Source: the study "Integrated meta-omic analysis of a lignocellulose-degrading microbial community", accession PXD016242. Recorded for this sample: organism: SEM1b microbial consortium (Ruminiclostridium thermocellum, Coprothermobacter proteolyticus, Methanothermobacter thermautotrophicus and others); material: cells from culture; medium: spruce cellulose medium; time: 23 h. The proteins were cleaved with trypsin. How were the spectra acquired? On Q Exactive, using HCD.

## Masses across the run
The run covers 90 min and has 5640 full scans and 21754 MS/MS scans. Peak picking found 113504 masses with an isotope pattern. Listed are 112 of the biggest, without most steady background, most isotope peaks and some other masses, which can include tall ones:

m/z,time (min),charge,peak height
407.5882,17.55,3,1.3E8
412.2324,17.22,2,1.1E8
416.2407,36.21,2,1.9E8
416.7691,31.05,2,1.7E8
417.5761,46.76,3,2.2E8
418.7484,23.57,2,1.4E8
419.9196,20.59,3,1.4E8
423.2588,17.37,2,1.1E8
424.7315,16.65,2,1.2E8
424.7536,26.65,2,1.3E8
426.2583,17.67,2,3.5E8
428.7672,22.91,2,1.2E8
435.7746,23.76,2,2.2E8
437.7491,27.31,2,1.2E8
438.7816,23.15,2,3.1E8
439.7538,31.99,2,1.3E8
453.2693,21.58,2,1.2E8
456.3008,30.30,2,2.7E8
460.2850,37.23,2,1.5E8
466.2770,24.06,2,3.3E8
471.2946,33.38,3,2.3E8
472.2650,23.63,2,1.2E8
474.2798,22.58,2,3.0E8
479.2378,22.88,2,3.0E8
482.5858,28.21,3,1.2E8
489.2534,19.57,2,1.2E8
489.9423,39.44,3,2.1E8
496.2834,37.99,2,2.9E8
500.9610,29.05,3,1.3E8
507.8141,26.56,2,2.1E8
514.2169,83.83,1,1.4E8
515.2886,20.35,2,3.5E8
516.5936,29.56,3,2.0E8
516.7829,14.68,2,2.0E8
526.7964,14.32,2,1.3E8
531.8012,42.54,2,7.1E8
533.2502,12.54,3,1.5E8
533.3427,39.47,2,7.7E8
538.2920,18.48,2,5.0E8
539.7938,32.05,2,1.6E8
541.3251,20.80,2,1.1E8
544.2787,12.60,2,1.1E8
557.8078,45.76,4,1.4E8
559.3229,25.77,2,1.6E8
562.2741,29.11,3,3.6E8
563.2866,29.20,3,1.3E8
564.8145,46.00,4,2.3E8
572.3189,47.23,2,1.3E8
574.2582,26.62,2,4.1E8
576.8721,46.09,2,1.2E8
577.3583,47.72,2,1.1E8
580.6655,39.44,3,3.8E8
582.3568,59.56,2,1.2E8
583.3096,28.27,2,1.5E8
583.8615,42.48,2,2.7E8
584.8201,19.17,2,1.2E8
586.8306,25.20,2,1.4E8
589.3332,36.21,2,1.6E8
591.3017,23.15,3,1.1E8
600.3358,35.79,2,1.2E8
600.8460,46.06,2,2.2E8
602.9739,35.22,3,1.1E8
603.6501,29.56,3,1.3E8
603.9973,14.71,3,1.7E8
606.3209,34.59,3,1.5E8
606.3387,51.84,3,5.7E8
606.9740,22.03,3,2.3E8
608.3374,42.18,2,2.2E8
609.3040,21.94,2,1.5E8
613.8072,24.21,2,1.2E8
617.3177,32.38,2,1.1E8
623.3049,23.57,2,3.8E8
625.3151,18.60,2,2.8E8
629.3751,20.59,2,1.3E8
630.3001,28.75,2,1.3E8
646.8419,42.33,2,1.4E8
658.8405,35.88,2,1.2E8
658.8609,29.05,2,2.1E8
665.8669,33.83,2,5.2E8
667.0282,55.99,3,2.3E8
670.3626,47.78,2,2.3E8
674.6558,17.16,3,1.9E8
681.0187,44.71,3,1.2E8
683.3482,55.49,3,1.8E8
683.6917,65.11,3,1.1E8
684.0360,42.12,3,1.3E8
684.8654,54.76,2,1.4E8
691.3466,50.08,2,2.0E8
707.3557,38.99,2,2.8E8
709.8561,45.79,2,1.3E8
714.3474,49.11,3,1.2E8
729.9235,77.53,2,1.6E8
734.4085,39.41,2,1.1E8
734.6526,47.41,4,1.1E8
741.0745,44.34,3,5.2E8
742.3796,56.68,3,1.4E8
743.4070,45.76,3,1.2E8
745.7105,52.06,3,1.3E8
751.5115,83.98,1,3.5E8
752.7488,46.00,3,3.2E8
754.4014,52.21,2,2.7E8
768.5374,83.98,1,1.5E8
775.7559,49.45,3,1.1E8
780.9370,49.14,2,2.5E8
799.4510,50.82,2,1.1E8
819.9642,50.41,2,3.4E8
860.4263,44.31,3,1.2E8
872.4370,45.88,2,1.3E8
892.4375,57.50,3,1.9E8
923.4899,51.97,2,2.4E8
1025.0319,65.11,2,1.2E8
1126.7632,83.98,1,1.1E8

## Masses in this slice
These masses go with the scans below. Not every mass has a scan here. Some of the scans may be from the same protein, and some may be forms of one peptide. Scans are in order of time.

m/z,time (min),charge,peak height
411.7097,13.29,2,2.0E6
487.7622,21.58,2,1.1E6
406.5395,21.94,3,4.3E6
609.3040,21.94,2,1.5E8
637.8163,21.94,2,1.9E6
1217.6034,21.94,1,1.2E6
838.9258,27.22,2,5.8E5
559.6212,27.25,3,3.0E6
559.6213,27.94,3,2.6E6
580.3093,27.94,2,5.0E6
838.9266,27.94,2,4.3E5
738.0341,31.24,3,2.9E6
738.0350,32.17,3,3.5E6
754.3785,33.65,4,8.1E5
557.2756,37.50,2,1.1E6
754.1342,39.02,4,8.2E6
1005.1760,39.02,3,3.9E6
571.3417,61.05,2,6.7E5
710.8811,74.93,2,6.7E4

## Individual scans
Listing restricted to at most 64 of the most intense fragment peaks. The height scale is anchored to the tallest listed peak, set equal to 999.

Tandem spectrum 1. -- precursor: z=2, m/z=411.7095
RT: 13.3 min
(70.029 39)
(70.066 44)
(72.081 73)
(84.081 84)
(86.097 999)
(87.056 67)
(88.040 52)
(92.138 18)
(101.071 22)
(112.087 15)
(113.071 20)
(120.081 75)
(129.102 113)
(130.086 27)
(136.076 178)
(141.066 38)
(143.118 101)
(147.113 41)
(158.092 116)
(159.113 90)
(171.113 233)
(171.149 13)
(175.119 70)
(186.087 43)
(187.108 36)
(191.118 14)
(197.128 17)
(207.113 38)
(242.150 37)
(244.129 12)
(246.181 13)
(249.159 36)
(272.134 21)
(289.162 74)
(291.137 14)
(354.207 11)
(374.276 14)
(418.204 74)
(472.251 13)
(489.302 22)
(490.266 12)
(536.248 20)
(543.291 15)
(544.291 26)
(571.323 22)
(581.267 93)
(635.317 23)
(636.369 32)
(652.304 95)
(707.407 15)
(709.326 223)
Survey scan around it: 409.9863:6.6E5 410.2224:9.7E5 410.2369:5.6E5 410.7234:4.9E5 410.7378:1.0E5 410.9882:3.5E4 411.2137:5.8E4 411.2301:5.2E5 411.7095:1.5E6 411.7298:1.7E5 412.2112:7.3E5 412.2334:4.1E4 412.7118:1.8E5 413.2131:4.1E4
Best hit: LGAYQ[Deamidated]NR (confidence 99%)
Source protein: Flagellin (fla, L7VMT1, Thermoclostridium stercorarium)
Fragment annotation: 175.119 = y1 | 289.162 = y2 | 418.204 = y3 | 581.267 = y4 | 291.137 = y4++ | 652.304 = y5 | 709.326 = y6 | 171.113 = b2 | 242.150 = b3 | 158.092 = y1-NH3 | 272.134 = y2-NH3 | 143.118 = a2 | 86.097 = imm(L/I) | 87.056 = imm(N) | 112.087 = imm(R-NH3) | 136.076 = imm(Y)

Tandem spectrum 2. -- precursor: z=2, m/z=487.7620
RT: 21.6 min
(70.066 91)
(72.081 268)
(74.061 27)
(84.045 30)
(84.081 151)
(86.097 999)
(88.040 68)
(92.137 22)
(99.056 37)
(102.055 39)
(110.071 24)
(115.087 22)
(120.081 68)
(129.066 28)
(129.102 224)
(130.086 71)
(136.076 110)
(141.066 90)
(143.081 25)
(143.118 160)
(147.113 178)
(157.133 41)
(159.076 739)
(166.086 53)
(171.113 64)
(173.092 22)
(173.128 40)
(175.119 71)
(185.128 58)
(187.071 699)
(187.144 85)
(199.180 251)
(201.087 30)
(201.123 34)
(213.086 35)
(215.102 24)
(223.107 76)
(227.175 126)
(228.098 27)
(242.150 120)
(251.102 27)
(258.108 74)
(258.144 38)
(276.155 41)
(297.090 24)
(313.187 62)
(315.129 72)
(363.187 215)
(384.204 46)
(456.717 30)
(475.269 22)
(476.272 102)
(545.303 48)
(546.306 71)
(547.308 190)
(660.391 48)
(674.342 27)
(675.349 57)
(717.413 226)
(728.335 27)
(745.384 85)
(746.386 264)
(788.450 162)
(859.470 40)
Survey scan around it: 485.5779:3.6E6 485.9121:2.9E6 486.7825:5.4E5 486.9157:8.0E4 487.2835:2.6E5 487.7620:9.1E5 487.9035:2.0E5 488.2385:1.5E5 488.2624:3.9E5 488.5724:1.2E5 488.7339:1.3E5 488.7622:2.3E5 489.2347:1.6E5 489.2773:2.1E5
Best hit: DAAGLAISEK (confidence 99%)
Source protein: Flagellin (fla, L7VMT1, Thermoclostridium stercorarium)
Fragment annotation: 147.113 = y1 | 276.155 = y2 | 363.187 = y3 | 476.272 = y4 | 547.308 = y5 | 660.391 = y6 | 717.413 = y7 | 788.450 = y8 | 187.071 = b2 | 258.108 = b3 | 315.129 = b4 | 129.102 = y1-H2O | 130.086 = y1-NH3 | 258.144 = y2-H2O | 88.040 = a1 | 159.076 = a2 | 115.087 = int AA-CO | 129.066 = int AG | 143.081 = int AA | 143.118 = int GL-CO | 157.133 = int LA-CO | 171.113 = int GL | 173.128 = int IS-CO | 185.128 = int LA | 201.123 = int IS | 242.150 = int AGL | 313.187 = int AAGL | 84.045 = imm(E-H2O) | 84.081 = imm(K-NH3) | 86.097 = imm(L/I) | 102.055 = imm(E)

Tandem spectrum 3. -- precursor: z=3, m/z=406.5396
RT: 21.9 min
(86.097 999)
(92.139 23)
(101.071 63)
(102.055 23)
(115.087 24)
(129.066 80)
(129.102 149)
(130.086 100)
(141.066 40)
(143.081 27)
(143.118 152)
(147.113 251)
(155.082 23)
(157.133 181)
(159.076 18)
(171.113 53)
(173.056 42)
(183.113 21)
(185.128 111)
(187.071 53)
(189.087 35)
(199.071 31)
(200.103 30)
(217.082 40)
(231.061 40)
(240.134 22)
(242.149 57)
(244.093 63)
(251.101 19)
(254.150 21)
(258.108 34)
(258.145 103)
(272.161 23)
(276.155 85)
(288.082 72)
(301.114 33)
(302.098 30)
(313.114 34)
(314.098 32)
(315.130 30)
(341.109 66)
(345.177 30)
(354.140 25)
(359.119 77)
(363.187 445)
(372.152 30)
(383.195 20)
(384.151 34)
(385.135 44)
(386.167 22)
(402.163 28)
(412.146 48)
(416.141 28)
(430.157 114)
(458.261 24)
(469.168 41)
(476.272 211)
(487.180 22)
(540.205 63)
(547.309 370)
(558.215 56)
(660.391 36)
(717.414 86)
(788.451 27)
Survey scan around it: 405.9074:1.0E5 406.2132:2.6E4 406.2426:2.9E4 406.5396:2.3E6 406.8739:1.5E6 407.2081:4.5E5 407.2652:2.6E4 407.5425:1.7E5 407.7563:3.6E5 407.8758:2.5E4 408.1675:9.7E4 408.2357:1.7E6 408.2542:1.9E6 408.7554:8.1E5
Against scan 2, the neutral mass is about 243.09 Da heavier. Recurring here: that scan's y1, y2, y3, y4, y5, y6, y7 and y8. Moved by the same mass: that scan's b2 to 430.157 (b5 here), b4 to 558.215 (b7 here).
Best hit: AGDDAAGLAISEK (confidence 99%)
Source protein: Flagellin (fla, L7VMT1, Thermoclostridium stercorarium)
Fragment annotation: 147.113 = y1 | 276.155 = y2 | 363.187 = y3 | 476.272 = y4 | 547.309 = y5 | 660.391 = y6 | 717.414 = y7 | 788.451 = y8 | 129.066 = b2 | 244.093 = b3 | 359.119 = b4 | 430.157 = b5 | 558.215 = b7 | 129.102 = y1-H2O | 130.086 = y1-NH3 | 258.145 = y2-H2O | 345.177 = y3-H2O | 458.261 = y4-H2O | 341.109 = b4-H2O | 412.146 = b5-H2O | 540.205 = b7-H2O | 101.071 = a2 | 402.163 = a5 | 115.087 = int AA-CO | 143.081 = int AA | 143.118 = int GL-CO | 157.133 = int LA-CO | 159.076 = int DA-CO | 171.113 = int GL | 173.056 = int GD | 185.128 = int LA | 187.071 = int DA | 189.087 = int SE-CO | 199.071 = int SE-H2O | 200.103 = int AAG | 217.082 = int SE | 231.061 = int DD | 242.149 = int AGL | 254.150 = int AIS-H2O | 258.108 = int DAA | 272.161 = int AIS | 288.082 = int GDD | 302.098 = int DDA | 315.130 = int DAAG | 86.097 = imm(L/I) | 102.055 = imm(E)

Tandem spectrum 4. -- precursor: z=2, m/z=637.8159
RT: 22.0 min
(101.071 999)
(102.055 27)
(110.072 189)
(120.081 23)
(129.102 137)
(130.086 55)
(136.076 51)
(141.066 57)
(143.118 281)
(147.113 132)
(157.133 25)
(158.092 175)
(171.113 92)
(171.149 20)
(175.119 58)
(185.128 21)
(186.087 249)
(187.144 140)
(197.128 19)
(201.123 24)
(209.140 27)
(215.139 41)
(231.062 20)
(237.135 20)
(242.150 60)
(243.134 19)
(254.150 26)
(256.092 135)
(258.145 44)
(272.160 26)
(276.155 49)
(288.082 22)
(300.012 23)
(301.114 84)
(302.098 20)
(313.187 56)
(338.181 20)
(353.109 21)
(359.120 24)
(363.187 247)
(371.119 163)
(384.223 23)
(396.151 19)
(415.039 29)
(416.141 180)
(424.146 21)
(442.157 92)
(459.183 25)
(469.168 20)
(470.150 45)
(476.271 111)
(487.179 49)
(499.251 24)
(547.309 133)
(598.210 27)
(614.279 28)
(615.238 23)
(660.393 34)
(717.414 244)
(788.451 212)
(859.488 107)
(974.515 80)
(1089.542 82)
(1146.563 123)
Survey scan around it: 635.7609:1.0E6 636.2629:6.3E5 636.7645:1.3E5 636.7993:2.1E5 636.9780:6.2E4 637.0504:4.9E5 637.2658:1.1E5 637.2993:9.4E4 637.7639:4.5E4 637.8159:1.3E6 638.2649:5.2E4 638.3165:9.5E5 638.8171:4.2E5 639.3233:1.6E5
Relative to scan 3, the neutral mass is about 57.02 Da heavier. Recurring here: scan 3's y1, y2, y3, y4, y5, y6, y7 and y8. Shifted by that mass: that scan's b2 to 186.087, b3 to 301.114, b4 to 416.141, b5 to 487.179, b7 to 615.238.
Best hit: [Carbamidomethyl]-AGDDAAGLAISEK (confidence 80%)
Source protein: Flagellin (fla, L7VMT1, Thermoclostridium stercorarium), if the peptide is right
Fragment annotation: 147.113 = y1 | 276.155 = y2 | 363.187 = y3 | 476.271 = y4 | 547.309 = y5 | 660.393 = y6 | 717.414 = y7 | 788.451 = y8 | 859.488 = y9 | 974.515 = y10 | 1089.542 = y11 | 1146.563 = y12 | 186.087 = b2 | 301.114 = b3 | 416.141 = b4 | 487.179 = b5 | 615.238 = b7 | 129.102 = y1-H2O | 130.086 = y1-NH3 | 258.145 = y2-H2O | 469.168 = b5-H2O | 101.071 = a1 | 158.092 = a2 | 459.183 = a5 | 143.118 = int GL-CO | 157.133 = int LA-CO | 171.113 = int GL | 185.128 = int LA | 201.123 = int IS | 231.062 = int DD | 242.150 = int AGL | 254.150 = int AIS-H2O | 272.160 = int AIS | 288.082 = int GDD | 302.098 = int DDA | 313.187 = int AAGL | 359.120 = int GDDA | 102.055 = imm(E)

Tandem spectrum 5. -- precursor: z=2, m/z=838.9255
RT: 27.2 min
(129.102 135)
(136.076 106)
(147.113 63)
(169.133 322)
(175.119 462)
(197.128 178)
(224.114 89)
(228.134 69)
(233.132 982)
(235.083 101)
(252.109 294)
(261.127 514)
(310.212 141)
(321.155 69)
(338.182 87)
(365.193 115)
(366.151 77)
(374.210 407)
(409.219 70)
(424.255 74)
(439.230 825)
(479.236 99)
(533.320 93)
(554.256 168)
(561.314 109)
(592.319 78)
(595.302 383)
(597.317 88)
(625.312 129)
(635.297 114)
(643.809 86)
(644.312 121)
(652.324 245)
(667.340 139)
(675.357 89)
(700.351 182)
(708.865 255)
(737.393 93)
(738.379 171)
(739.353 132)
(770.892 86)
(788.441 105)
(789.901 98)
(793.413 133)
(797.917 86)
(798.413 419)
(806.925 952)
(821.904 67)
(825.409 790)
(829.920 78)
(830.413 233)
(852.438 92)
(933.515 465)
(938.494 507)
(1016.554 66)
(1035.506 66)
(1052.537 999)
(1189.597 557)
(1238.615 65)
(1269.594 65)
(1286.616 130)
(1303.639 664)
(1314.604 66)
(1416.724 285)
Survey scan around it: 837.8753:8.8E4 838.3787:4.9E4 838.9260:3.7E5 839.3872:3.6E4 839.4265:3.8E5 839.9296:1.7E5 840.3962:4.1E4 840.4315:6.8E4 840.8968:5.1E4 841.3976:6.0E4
Best hit: M[Oxidation]IINHNISALN[Deamidated]TYR (confidence 99%)
Source protein: Flagellin (fla, L7VMT1, Thermoclostridium stercorarium)
Fragment annotation: 175.119 = y1 | 338.182 = y2 | 439.230 = y3 | 554.256 = y4 | 667.340 = y5 | 738.379 = y6 | 825.409 = y7 | 938.494 = y8 | 1052.537 = y9 | 1189.597 = y10 | 595.302 = y10++ | 1303.639 = y11 | 652.324 = y11++ | 1416.724 = y12 | 708.865 = y12++ | 261.127 = b2 | 374.210 = b3 | 625.312 = b5 | 739.353 = b6 | 852.438 = b7 | 1238.615 = b11 | 321.155 = y2-NH3 | 1035.506 = y9-NH3 | 1286.616 = y11-NH3 | 643.809 = y11-NH3++ | 700.351 = y12-NH3++ | 197.128 = b2-CH4SO | 310.212 = b3-CH4SO | 424.255 = b4-CH4SO | 561.314 = b5-CH4SO | 675.357 = b6-CH4SO | 788.441 = b7-CH4SO | 233.132 = a2 | 597.317 = a5 | 806.925 = p-CH4SO++ | 829.920 = p-H2O++ | 830.413 = p-NH3++ | 224.114 = int NH-CO | 228.134 = int IN | 252.109 = int NH | 365.193 = int INH | 366.151 = int NHN | 479.236 = int INHN | 136.076 = imm(Y) | 644.312 = y11-NH3++ isotope

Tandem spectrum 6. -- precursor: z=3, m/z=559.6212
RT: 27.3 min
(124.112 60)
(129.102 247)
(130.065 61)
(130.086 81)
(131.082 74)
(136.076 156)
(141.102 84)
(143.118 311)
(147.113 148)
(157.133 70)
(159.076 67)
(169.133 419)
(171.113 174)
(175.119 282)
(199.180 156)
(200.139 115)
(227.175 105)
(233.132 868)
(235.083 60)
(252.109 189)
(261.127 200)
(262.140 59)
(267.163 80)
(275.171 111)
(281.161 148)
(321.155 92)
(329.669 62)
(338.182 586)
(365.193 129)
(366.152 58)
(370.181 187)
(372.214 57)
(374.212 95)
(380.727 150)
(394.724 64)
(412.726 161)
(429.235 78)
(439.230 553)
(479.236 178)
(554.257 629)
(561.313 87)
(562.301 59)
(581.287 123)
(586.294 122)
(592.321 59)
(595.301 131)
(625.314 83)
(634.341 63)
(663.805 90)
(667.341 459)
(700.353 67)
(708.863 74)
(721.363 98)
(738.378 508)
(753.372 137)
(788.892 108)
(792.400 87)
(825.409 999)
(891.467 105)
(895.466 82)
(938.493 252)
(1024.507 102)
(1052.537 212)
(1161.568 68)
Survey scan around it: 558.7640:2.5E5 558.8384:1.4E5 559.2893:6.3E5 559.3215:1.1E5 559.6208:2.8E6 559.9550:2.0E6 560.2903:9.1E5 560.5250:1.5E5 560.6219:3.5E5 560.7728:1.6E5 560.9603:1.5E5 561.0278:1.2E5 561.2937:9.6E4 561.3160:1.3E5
Same neutral mass as scan 5, in a different charge state and at about the same time. Recurring here: that scan's y4, y5, y6, y7, y8, y9, y10++ and y12++.
Best hit: M[Oxidation]IINHNISALN[Deamidated]TYR (confidence 99%)
Source protein: Flagellin (fla, L7VMT1, Thermoclostridium stercorarium)
Fragment annotation: 175.119 = y1 | 338.182 = y2 | 439.230 = y3 | 554.257 = y4 | 667.341 = y5 | 738.378 = y6 | 825.409 = y7 | 938.493 = y8 | 1052.537 = y9 | 595.301 = y10++ | 708.863 = y12++ | 261.127 = b2 | 374.212 = b3 | 625.314 = b5 | 370.181 = b6++ | 562.301 = b10++ | 321.155 = y2-NH3 | 586.294 = y10-H2O++ | 700.353 = y12-NH3++ | 561.313 = b5-CH4SO | 233.132 = a2 | 131.082 = int SA-CO | 159.076 = int SA | 199.180 = int II-CO | 227.175 = int II | 252.109 = int NH | 365.193 = int INH | 366.152 = int NHN | 479.236 = int INHN | 136.076 = imm(Y)

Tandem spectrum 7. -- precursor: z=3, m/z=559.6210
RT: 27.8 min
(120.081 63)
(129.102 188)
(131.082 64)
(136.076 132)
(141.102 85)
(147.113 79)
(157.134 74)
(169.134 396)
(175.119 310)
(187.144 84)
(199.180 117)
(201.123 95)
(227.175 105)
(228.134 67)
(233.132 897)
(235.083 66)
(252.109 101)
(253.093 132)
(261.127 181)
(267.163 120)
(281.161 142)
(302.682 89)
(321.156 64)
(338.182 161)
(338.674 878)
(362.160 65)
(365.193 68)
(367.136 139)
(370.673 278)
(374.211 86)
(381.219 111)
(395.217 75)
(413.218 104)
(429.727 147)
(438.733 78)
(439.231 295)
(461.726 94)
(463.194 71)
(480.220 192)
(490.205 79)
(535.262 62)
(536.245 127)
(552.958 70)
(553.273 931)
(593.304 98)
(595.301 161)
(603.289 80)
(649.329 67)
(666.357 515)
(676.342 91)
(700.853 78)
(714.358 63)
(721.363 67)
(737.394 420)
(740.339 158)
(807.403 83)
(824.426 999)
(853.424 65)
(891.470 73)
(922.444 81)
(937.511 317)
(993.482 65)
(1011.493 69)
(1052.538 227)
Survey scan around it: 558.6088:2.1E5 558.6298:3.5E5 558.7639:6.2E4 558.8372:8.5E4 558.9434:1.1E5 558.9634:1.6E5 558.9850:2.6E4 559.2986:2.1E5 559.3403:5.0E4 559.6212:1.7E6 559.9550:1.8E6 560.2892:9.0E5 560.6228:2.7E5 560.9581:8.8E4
The same precursor as scan 6 and at about the same time. A modification may sit on another residue here, which would move the fragments between the two sites. The peaks in common include that scan's b2, b3, y1, y2, y3, y9 and y10++.
Best hit: M[Oxidation]IINHN[Deamidated]ISALNTYR (confidence 99%)
Source protein: Flagellin (fla, L7VMT1, Thermoclostridium stercorarium)
Fragment annotation: 175.119 = y1 | 338.182 = y2 | 439.231 = y3 | 553.273 = y4 | 666.357 = y5 | 737.394 = y6 | 824.426 = y7 | 937.511 = y8 | 1052.538 = y9 | 595.301 = y10++ | 261.127 = b2 | 374.211 = b3 | 740.339 = b6 | 370.673 = b6++ | 853.424 = b7 | 1011.493 = b9 | 321.156 = y2-NH3 | 535.262 = y4-H2O | 536.245 = y4-NH3 | 649.329 = y5-NH3 | 807.403 = y7-NH3 | 676.342 = b6-CH4SO | 362.160 = b6-NH3++ | 922.444 = b8-H2O | 461.726 = b8-H2O++ | 993.482 = b9-H2O | 233.132 = a2 | 199.180 = int II-CO | 201.123 = int IS | 227.175 = int II | 228.134 = int IN | 252.109 = int NH | 253.093 = int HN[Deamidated] | 365.193 = int INH | 367.136 = int NHN[Deamidated] | 480.220 = int INHN[Deamidated] | 136.076 = imm(Y)

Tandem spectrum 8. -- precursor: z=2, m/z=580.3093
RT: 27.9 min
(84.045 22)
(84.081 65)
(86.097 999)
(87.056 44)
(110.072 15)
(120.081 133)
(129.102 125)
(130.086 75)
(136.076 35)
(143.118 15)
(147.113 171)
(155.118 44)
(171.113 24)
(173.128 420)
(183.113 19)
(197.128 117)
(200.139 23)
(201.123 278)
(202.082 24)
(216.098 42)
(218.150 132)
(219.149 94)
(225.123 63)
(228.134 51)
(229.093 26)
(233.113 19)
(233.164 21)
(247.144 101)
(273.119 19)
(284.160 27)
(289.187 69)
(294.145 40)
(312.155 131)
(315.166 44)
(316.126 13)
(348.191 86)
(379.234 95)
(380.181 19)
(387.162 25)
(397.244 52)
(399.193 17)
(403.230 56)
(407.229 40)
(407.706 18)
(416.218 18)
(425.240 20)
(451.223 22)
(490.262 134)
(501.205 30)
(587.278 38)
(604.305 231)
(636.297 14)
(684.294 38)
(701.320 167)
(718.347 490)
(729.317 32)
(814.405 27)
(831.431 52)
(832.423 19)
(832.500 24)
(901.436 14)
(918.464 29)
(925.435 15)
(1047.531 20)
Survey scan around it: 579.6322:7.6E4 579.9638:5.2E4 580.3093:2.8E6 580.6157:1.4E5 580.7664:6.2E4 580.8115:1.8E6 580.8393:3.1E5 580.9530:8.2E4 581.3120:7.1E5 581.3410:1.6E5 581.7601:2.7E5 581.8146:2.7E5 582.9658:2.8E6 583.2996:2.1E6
Best hit: QLSLNNSNAAK (confidence 99%)
Source protein: Flagellin (fla, L7VMT1, Thermoclostridium stercorarium)
Fragment annotation: 147.113 = y1 | 218.150 = y2 | 289.187 = y3 | 403.230 = y4 | 490.262 = y5 | 604.305 = y6 | 718.347 = y7 | 831.431 = y8 | 416.218 = y8++ | 918.464 = y9 | 129.102 = y1-H2O | 130.086 = y1-NH3 | 200.139 = y2-H2O | 201.123 = y2-NH3 | 587.278 = y6-NH3 | 294.145 = y6-NH3++ | 701.320 = y7-NH3 | 814.405 = y8-NH3 | 407.706 = y8-NH3++ | 901.436 = y9-NH3 | 451.223 = y9-NH3++ | 225.123 = b2-NH3 | 312.155 = b3-NH3 | 425.240 = b4-NH3 | 925.435 = b9-NH3 | 202.082 = int NS | 228.134 = int LN | 229.093 = int NN | 273.119 = int SNA | 315.166 = int SLN | 316.126 = int NNS | 387.162 = int NSNA | 84.045 = imm(Q-NH3) | 84.081 = imm(K-NH3) | 86.097 = imm(L/I) | 87.056 = imm(N)

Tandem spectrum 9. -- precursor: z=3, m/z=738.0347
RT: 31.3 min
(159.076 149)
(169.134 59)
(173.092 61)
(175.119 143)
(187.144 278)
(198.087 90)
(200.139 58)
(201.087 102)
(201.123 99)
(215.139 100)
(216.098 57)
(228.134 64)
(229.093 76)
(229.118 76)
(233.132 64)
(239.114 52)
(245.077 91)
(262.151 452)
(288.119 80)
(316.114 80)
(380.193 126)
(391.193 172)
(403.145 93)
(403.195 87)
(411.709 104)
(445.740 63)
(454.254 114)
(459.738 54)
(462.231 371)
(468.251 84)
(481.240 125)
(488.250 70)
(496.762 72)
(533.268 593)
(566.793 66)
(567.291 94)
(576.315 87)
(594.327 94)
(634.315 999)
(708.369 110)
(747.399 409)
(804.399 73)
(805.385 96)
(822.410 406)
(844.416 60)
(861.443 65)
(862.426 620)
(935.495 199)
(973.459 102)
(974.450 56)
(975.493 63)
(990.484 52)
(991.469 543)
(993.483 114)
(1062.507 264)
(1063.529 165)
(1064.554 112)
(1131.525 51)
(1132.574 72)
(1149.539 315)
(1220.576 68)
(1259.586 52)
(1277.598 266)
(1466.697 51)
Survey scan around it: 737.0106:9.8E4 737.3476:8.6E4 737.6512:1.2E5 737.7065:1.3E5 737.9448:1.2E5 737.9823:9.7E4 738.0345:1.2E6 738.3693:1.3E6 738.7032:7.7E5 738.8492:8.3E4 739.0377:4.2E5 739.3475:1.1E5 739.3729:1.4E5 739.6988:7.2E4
Best hit: LEHTINNLGASAEN[Deamidated]LTAAESR (confidence 98%)
Source protein: Flagellin (fla, L7VMT1, Thermoclostridium stercorarium)
Fragment annotation: 175.119 = y1 | 262.151 = y2 | 391.193 = y3 | 462.231 = y4 | 533.268 = y5 | 634.315 = y6 | 747.399 = y7 | 862.426 = y8 | 991.469 = y9 | 1062.507 = y10 | 1149.539 = y11 | 1220.576 = y12 | 1277.598 = y13 | 380.193 = b3 | 481.240 = b4 | 594.327 = b5 | 708.369 = b6 | 822.410 = b7 | 411.709 = b7++ | 935.495 = b8 | 468.251 = b8++ | 496.762 = b9++ | 844.416 = y8-H2O | 973.459 = y9-H2O | 974.450 = y9-NH3 | 1131.525 = y11-H2O | 1259.586 = y13-H2O | 576.315 = b5-H2O | 804.399 = b7-H2O | 805.385 = b7-NH3 | 403.195 = b7-NH3++ | 459.738 = b8-NH3++ | 975.493 = b9-NH3 | 488.250 = b9-NH3++ | 1132.574 = b11-H2O | 566.793 = b11-H2O++ | 215.139 = a2 | 159.076 = int AS | 173.092 = int TA | 198.087 = int GAS-H2O | 200.139 = int IN-CO | 201.087 = int AE | 201.123 = int N[Deamidated]L-CO | 216.098 = int GAS | 228.134 = int IN | 229.093 = int NN | 229.118 = int N[Deamidated]L | 239.114 = int HT | 245.077 = int EN[Deamidated] | 288.119 = int SAE | 316.114 = int AEN[Deamidated] | 403.145 = int SAEN[Deamidated]

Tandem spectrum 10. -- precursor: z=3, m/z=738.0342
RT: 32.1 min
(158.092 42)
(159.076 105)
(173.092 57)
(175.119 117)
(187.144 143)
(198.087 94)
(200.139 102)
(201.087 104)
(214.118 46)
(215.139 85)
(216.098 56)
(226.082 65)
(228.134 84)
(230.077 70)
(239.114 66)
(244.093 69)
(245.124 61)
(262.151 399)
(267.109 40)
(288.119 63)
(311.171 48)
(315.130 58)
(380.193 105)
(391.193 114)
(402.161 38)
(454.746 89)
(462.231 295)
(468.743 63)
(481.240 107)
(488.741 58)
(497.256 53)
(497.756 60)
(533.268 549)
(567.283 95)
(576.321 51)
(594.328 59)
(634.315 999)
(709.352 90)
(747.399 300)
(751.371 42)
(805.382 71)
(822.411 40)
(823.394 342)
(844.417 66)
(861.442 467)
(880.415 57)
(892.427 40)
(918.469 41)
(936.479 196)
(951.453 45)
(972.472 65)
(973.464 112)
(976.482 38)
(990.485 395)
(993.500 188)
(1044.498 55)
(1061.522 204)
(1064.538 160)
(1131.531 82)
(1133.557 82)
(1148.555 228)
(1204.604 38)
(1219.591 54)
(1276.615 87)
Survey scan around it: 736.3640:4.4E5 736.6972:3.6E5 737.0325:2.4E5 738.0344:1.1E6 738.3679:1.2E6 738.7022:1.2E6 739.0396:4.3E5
The same precursor as scan 9. A modification may sit on another residue here, which would move the fragments between the two sites. The peaks in common include that scan's b5, y1, y2, y3, y4, y5, y6 and y7.
Best hit: LEHTIN[Deamidated]NLGASAENLTAAESR (confidence 90%); or LEHTINN[Deamidated]LGASAENLTAAESR (confidence 10%)
These differ only in where the modification sits.
Source protein: Flagellin (fla, L7VMT1, Thermoclostridium stercorarium)
Fragment annotation (top candidate): 175.119 = y1 | 262.151 = y2 | 391.193 = y3 | 462.231 = y4 | 533.268 = y5 | 634.315 = y6 | 747.399 = y7 | 861.442 = y8 | 990.485 = y9 | 1061.522 = y10 | 1148.555 = y11 | 1219.591 = y12 | 1276.615 = y13 | 380.193 = b3 | 481.240 = b4 | 594.328 = b5 | 709.352 = b6 | 823.394 = b7 | 936.479 = b8 | 468.743 = b8++ | 993.500 = b9 | 497.256 = b9++ | 1064.538 = b10 | 158.092 = y1-NH3 | 245.124 = y2-NH3 | 844.417 = y8-NH3 | 972.472 = y9-H2O | 973.464 = y9-NH3 | 1044.498 = y10-NH3 | 1131.531 = y11-NH3 | 805.382 = b7-H2O | 918.469 = b8-H2O | 976.482 = b9-NH3 | 488.741 = b9-NH3++ | 1133.557 = b11-H2O | 567.283 = b11-H2O++ | 1204.604 = b12-H2O | 215.139 = a2 | 159.076 = int AS | 173.092 = int TA | 198.087 = int GAS-H2O | 200.139 = int NL-CO | 201.087 = int AE | 216.098 = int GAS | 226.082 = int EN-H2O | 228.134 = int NL | 230.077 = int N[Deamidated]N | 239.114 = int HT | 244.093 = int EN | 267.109 = int EH | 288.119 = int SAE | 315.130 = int AEN | 402.161 = int SAEN | 497.756 = b9++ isotope

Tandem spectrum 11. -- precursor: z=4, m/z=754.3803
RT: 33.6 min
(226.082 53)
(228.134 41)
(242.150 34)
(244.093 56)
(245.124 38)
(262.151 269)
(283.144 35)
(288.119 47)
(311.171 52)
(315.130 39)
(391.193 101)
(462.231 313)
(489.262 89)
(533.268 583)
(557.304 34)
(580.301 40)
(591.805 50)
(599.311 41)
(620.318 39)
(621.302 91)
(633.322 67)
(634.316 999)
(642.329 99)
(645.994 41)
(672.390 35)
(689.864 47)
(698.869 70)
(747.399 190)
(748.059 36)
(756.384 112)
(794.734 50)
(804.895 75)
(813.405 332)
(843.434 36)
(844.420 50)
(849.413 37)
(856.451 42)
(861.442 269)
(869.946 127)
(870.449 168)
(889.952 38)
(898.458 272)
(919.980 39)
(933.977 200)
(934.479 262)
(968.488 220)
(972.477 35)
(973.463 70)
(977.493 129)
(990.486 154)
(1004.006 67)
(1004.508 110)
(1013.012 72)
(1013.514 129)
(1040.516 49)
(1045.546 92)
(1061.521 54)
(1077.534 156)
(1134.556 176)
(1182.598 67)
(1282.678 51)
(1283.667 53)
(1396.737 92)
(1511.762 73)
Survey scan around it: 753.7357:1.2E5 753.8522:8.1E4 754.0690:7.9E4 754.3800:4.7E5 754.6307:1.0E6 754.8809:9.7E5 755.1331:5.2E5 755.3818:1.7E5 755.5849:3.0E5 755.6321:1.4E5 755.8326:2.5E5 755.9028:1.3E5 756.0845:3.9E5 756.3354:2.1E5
Against scan 9, this peptide measures about 802.41 Da heavier. Recurring here: scan 9's y2, y3, y4, y6 and y7. Moved by the same mass: that scan's b3 to 1182.598 (b10 here), b5 to 1396.737 (b12 here).
Best hit: LGAYQNRLEHTIN[Deamidated]NLGASAENLTAAESR (confidence 98%)
Source protein: Flagellin (fla, L7VMT1, Thermoclostridium stercorarium)
Fragment annotation: 262.151 = y2 | 391.193 = y3 | 462.231 = y4 | 634.316 = y6 | 747.399 = y7 | 861.442 = y8 | 990.486 = y9 | 1061.521 = y10 | 242.150 = b3 | 533.268 = b5 | 1045.546 = b9 | 1182.598 = b10 | 591.805 = b10++ | 642.329 = b11++ | 1396.737 = b12 | 698.869 = b12++ | 1511.762 = b13 | 756.384 = b13++ | 813.405 = b14++ | 869.946 = b15++ | 580.301 = b15+++ | 898.458 = b16++ | 599.311 = b16+++ | 933.977 = b17++ | 977.493 = b18++ | 1013.012 = b19++ | 1077.534 = b20++ | 1134.556 = b21++ | 245.124 = y2-NH3 | 843.434 = y8-H2O | 844.420 = y8-NH3 | 972.477 = y9-H2O | 973.463 = y9-NH3 | 633.322 = b11-H2O++ | 689.864 = b12-H2O++ | 804.895 = b14-NH3++ | 889.952 = b16-NH3++ | 968.488 = b18-H2O++ | 1004.006 = b19-H2O++ | 226.082 = int EN-H2O | 228.134 = int NL | 244.093 = int EN | 288.119 = int SAE | 315.130 = int AEN | 870.449 = b15++ isotope | 934.479 = b17++ isotope | 1004.508 = b19-H2O++ isotope | 1013.514 = b19++ isotope

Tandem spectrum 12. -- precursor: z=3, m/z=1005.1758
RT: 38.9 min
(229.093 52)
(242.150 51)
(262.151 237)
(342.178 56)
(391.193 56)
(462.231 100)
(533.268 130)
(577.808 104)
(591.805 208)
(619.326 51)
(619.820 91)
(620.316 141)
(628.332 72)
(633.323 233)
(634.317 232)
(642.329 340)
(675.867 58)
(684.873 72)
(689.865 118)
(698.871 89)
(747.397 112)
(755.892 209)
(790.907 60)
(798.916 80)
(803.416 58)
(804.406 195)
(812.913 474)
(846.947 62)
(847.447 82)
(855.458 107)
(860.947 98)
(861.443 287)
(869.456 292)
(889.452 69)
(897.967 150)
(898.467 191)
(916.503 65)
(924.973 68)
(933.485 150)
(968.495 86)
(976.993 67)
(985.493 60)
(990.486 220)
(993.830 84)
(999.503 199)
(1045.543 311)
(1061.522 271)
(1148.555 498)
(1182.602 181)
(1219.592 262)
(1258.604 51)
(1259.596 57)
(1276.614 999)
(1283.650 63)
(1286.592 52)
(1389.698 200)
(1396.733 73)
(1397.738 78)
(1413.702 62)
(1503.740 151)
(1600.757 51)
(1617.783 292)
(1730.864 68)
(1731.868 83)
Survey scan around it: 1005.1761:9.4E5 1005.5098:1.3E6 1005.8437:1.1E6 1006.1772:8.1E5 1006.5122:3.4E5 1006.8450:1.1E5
Relative to scan 11, this peptide measures about 0.99 Da lighter. Recurring here: scan 11's y2, y3, y4, y6, y7, y8, y9 and y10. Moved by the same mass, divided by the ion's charge: scan 11's b13++ to 755.892, b14++ to 812.913, b15++ to 869.456, b16++ to 897.967, b17++ to 933.485.
Best hit: LGAYQNRLEHTINNLGASAENLTAAESR (confidence 99%)
Source protein: Flagellin (fla, L7VMT1, Thermoclostridium stercorarium)
Fragment annotation: 262.151 = y2 | 391.193 = y3 | 462.231 = y4 | 634.317 = y6 | 747.397 = y7 | 861.443 = y8 | 990.486 = y9 | 1061.522 = y10 | 1148.555 = y11 | 1219.592 = y12 | 1276.614 = y13 | 1389.698 = y14 | 1503.740 = y15 | 1617.783 = y16 | 1730.864 = y17 | 242.150 = b3 | 533.268 = b5 | 803.416 = b7 | 916.503 = b8 | 1045.543 = b9 | 1182.602 = b10 | 591.805 = b10++ | 1283.650 = b11 | 642.329 = b11++ | 1396.733 = b12 | 698.871 = b12++ | 755.892 = b13++ | 812.913 = b14++ | 869.456 = b15++ | 897.967 = b16++ | 933.485 = b17++ | 976.993 = b18++ | 1258.604 = y13-H2O | 1259.596 = y13-NH3 | 1600.757 = y16-NH3 | 1413.702 = y26-NH3++ | 633.323 = b11-H2O++ | 689.865 = b12-H2O++ | 804.406 = b14-NH3++ | 860.947 = b15-NH3++ | 889.452 = b16-NH3++ | 924.973 = b17-NH3++ | 968.495 = b18-NH3++ | 999.503 = p-NH3+++ | 229.093 = int NN | 342.178 = int INN | 898.467 = b16++ isotope | 1397.738 = b12 isotope | 1731.868 = y17 isotope

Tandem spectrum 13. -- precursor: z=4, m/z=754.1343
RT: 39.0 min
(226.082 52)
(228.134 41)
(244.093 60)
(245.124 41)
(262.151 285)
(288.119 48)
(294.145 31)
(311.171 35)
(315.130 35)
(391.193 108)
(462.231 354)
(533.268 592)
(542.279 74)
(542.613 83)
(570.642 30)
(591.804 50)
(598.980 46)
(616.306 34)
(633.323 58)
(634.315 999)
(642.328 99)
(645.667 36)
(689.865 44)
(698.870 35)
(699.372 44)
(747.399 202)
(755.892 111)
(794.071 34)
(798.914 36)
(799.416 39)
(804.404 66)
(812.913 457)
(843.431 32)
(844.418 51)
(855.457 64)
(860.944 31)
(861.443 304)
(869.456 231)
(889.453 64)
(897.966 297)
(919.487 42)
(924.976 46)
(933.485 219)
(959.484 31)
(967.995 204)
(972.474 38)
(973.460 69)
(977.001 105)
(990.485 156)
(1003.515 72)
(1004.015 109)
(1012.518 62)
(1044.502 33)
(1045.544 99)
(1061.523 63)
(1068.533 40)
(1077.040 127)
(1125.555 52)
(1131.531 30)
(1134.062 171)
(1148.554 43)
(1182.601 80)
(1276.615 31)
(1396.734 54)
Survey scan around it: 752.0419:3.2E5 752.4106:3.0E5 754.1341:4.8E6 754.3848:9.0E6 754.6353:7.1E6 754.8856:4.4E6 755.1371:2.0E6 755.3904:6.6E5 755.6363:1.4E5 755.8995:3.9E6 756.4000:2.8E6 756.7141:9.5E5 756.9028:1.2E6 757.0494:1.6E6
Same neutral mass as scan 12, in a different charge state and at about the same time. Recurring here: that scan's y4, y6, y7, y8, y9, y10, y11 and y13.
Best hit: LGAYQNRLEHTINNLGASAENLTAAESR (confidence 99%)
Source protein: Flagellin (fla, L7VMT1, Thermoclostridium stercorarium)
Fragment annotation: 262.151 = y2 | 391.193 = y3 | 462.231 = y4 | 634.315 = y6 | 747.399 = y7 | 861.443 = y8 | 990.485 = y9 | 1061.523 = y10 | 1148.554 = y11 | 1276.615 = y13 | 533.268 = b5 | 1045.544 = b9 | 1182.601 = b10 | 591.804 = b10++ | 642.328 = b11++ | 1396.734 = b12 | 698.870 = b12++ | 755.892 = b13++ | 812.913 = b14++ | 542.279 = b14+++ | 869.456 = b15++ | 897.966 = b16++ | 598.980 = b16+++ | 933.485 = b17++ | 977.001 = b18++ | 1012.518 = b19++ | 1077.040 = b20++ | 1134.062 = b21++ | 794.071 = b22+++ | 245.124 = y2-NH3 | 616.306 = y6-H2O | 843.431 = y8-H2O | 844.418 = y8-NH3 | 972.474 = y9-H2O | 973.460 = y9-NH3 | 1044.502 = y10-NH3 | 1131.531 = y11-NH3 | 633.323 = b11-H2O++ | 689.865 = b12-H2O++ | 804.404 = b14-NH3++ | 860.944 = b15-NH3++ | 889.453 = b16-NH3++ | 924.976 = b17-NH3++ | 967.995 = b18-H2O++ | 1003.515 = b19-H2O++ | 1004.015 = b19-NH3++ | 1068.533 = b20-NH3++ | 1125.555 = b21-NH3++ | 226.082 = int EN-H2O | 228.134 = int IN | 244.093 = int EN | 288.119 = int SAE | 315.130 = int AEN | 542.613 = b14+++ isotope | 699.372 = b12++ isotope

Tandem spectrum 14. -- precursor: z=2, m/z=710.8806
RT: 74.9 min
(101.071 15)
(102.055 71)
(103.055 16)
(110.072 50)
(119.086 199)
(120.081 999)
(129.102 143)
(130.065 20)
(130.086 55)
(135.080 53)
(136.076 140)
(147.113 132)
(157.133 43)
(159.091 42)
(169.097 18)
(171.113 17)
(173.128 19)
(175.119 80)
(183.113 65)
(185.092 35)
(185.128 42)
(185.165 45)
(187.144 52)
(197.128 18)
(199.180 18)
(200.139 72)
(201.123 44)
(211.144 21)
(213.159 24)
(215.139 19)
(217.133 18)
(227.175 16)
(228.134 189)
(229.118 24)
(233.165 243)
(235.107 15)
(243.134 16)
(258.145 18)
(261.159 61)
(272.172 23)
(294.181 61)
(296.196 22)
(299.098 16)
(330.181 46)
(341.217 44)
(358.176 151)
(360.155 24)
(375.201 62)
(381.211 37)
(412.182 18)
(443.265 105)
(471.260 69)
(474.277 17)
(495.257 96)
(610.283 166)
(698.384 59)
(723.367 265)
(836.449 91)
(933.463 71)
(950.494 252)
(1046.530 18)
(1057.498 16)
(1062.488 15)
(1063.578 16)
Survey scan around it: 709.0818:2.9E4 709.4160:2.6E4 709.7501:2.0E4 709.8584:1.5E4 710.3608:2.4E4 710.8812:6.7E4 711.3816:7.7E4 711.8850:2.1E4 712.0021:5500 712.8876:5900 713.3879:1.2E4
Best hit: [Gln->pyro-Glu]-QVFINIIDNSFK (confidence 99%)
Source protein: histidine kinase (Cthe_1915, A3DGQ5, Acetivibrio thermocellus)
Fragment annotation: 147.113 = y1 | 294.181 = y2 | 381.211 = y3 | 495.257 = y4 | 610.283 = y5 | 723.367 = y6 | 836.449 = y7 | 950.494 = y8 | 1063.578 = y9 | 358.176 = b3 | 471.260 = b4 | 698.384 = b6 | 129.102 = y1-H2O | 130.086 = y1-NH3 | 933.463 = y8-NH3 | 183.113 = a2 | 330.181 = a3 | 443.265 = a4 | 199.180 = int II-CO | 200.139 = int IN-CO | 201.123 = int ID-CO | 227.175 = int II | 228.134 = int IN | 229.118 = int ID | 233.165 = int FI-CO | 235.107 = int SF | 261.159 = int FI | 341.217 = int INI | 375.201 = int FIN | 101.071 = imm(Q) | 120.081 = imm(F)

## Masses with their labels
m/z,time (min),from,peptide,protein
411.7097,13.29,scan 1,LGAYQ[Deamidated]NR,fla
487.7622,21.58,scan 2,DAAGLAISEK,fla
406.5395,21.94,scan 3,AGDDAAGLAISEK,fla
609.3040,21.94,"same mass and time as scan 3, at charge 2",AGDDAAGLAISEK,fla
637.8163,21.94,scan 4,[Carbamidomethyl]-AGDDAAGLAISEK (uncertain),"fla, if the peptide is right"
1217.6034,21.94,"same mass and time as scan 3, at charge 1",AGDDAAGLAISEK,fla
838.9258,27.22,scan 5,M[Oxidation]IINHNISALN[Deamidated]TYR,fla
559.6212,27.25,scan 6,M[Oxidation]IINHNISALN[Deamidated]TYR,fla
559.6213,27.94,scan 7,M[Oxidation]IINHN[Deamidated]ISALNTYR,fla
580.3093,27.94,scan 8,QLSLNNSNAAK,fla
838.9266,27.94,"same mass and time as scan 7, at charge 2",M[Oxidation]IINHN[Deamidated]ISALNTYR,fla
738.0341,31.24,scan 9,LEHTINNLGASAEN[Deamidated]LTAAESR,fla
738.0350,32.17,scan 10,LEHTIN[Deamidated]NLGASAENLTAAESR (site uncertain),fla
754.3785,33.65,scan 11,LGAYQNRLEHTIN[Deamidated]NLGASAENLTAAESR,fla
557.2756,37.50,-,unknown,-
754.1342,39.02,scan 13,LGAYQNRLEHTINNLGASAENLTAAESR,fla
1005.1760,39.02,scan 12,LGAYQNRLEHTINNLGASAENLTAAESR,fla
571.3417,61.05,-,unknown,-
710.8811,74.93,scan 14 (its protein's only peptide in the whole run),[Gln->pyro-Glu]-QVFINIIDNSFK,histidine kinase (A3DGQ5) (rests on one peptide)

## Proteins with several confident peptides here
- Scans 1, 2, 3, 5, 6, 7, 8, 9, 10, 11, 12 and 13: 7 peptides of Flagellin (fla, L7VMT1, Thermoclostridium stercorarium). These scans cover residues 1-25, 39-51 and 345-372 of its 414 residues. Scan 4 may belong here too.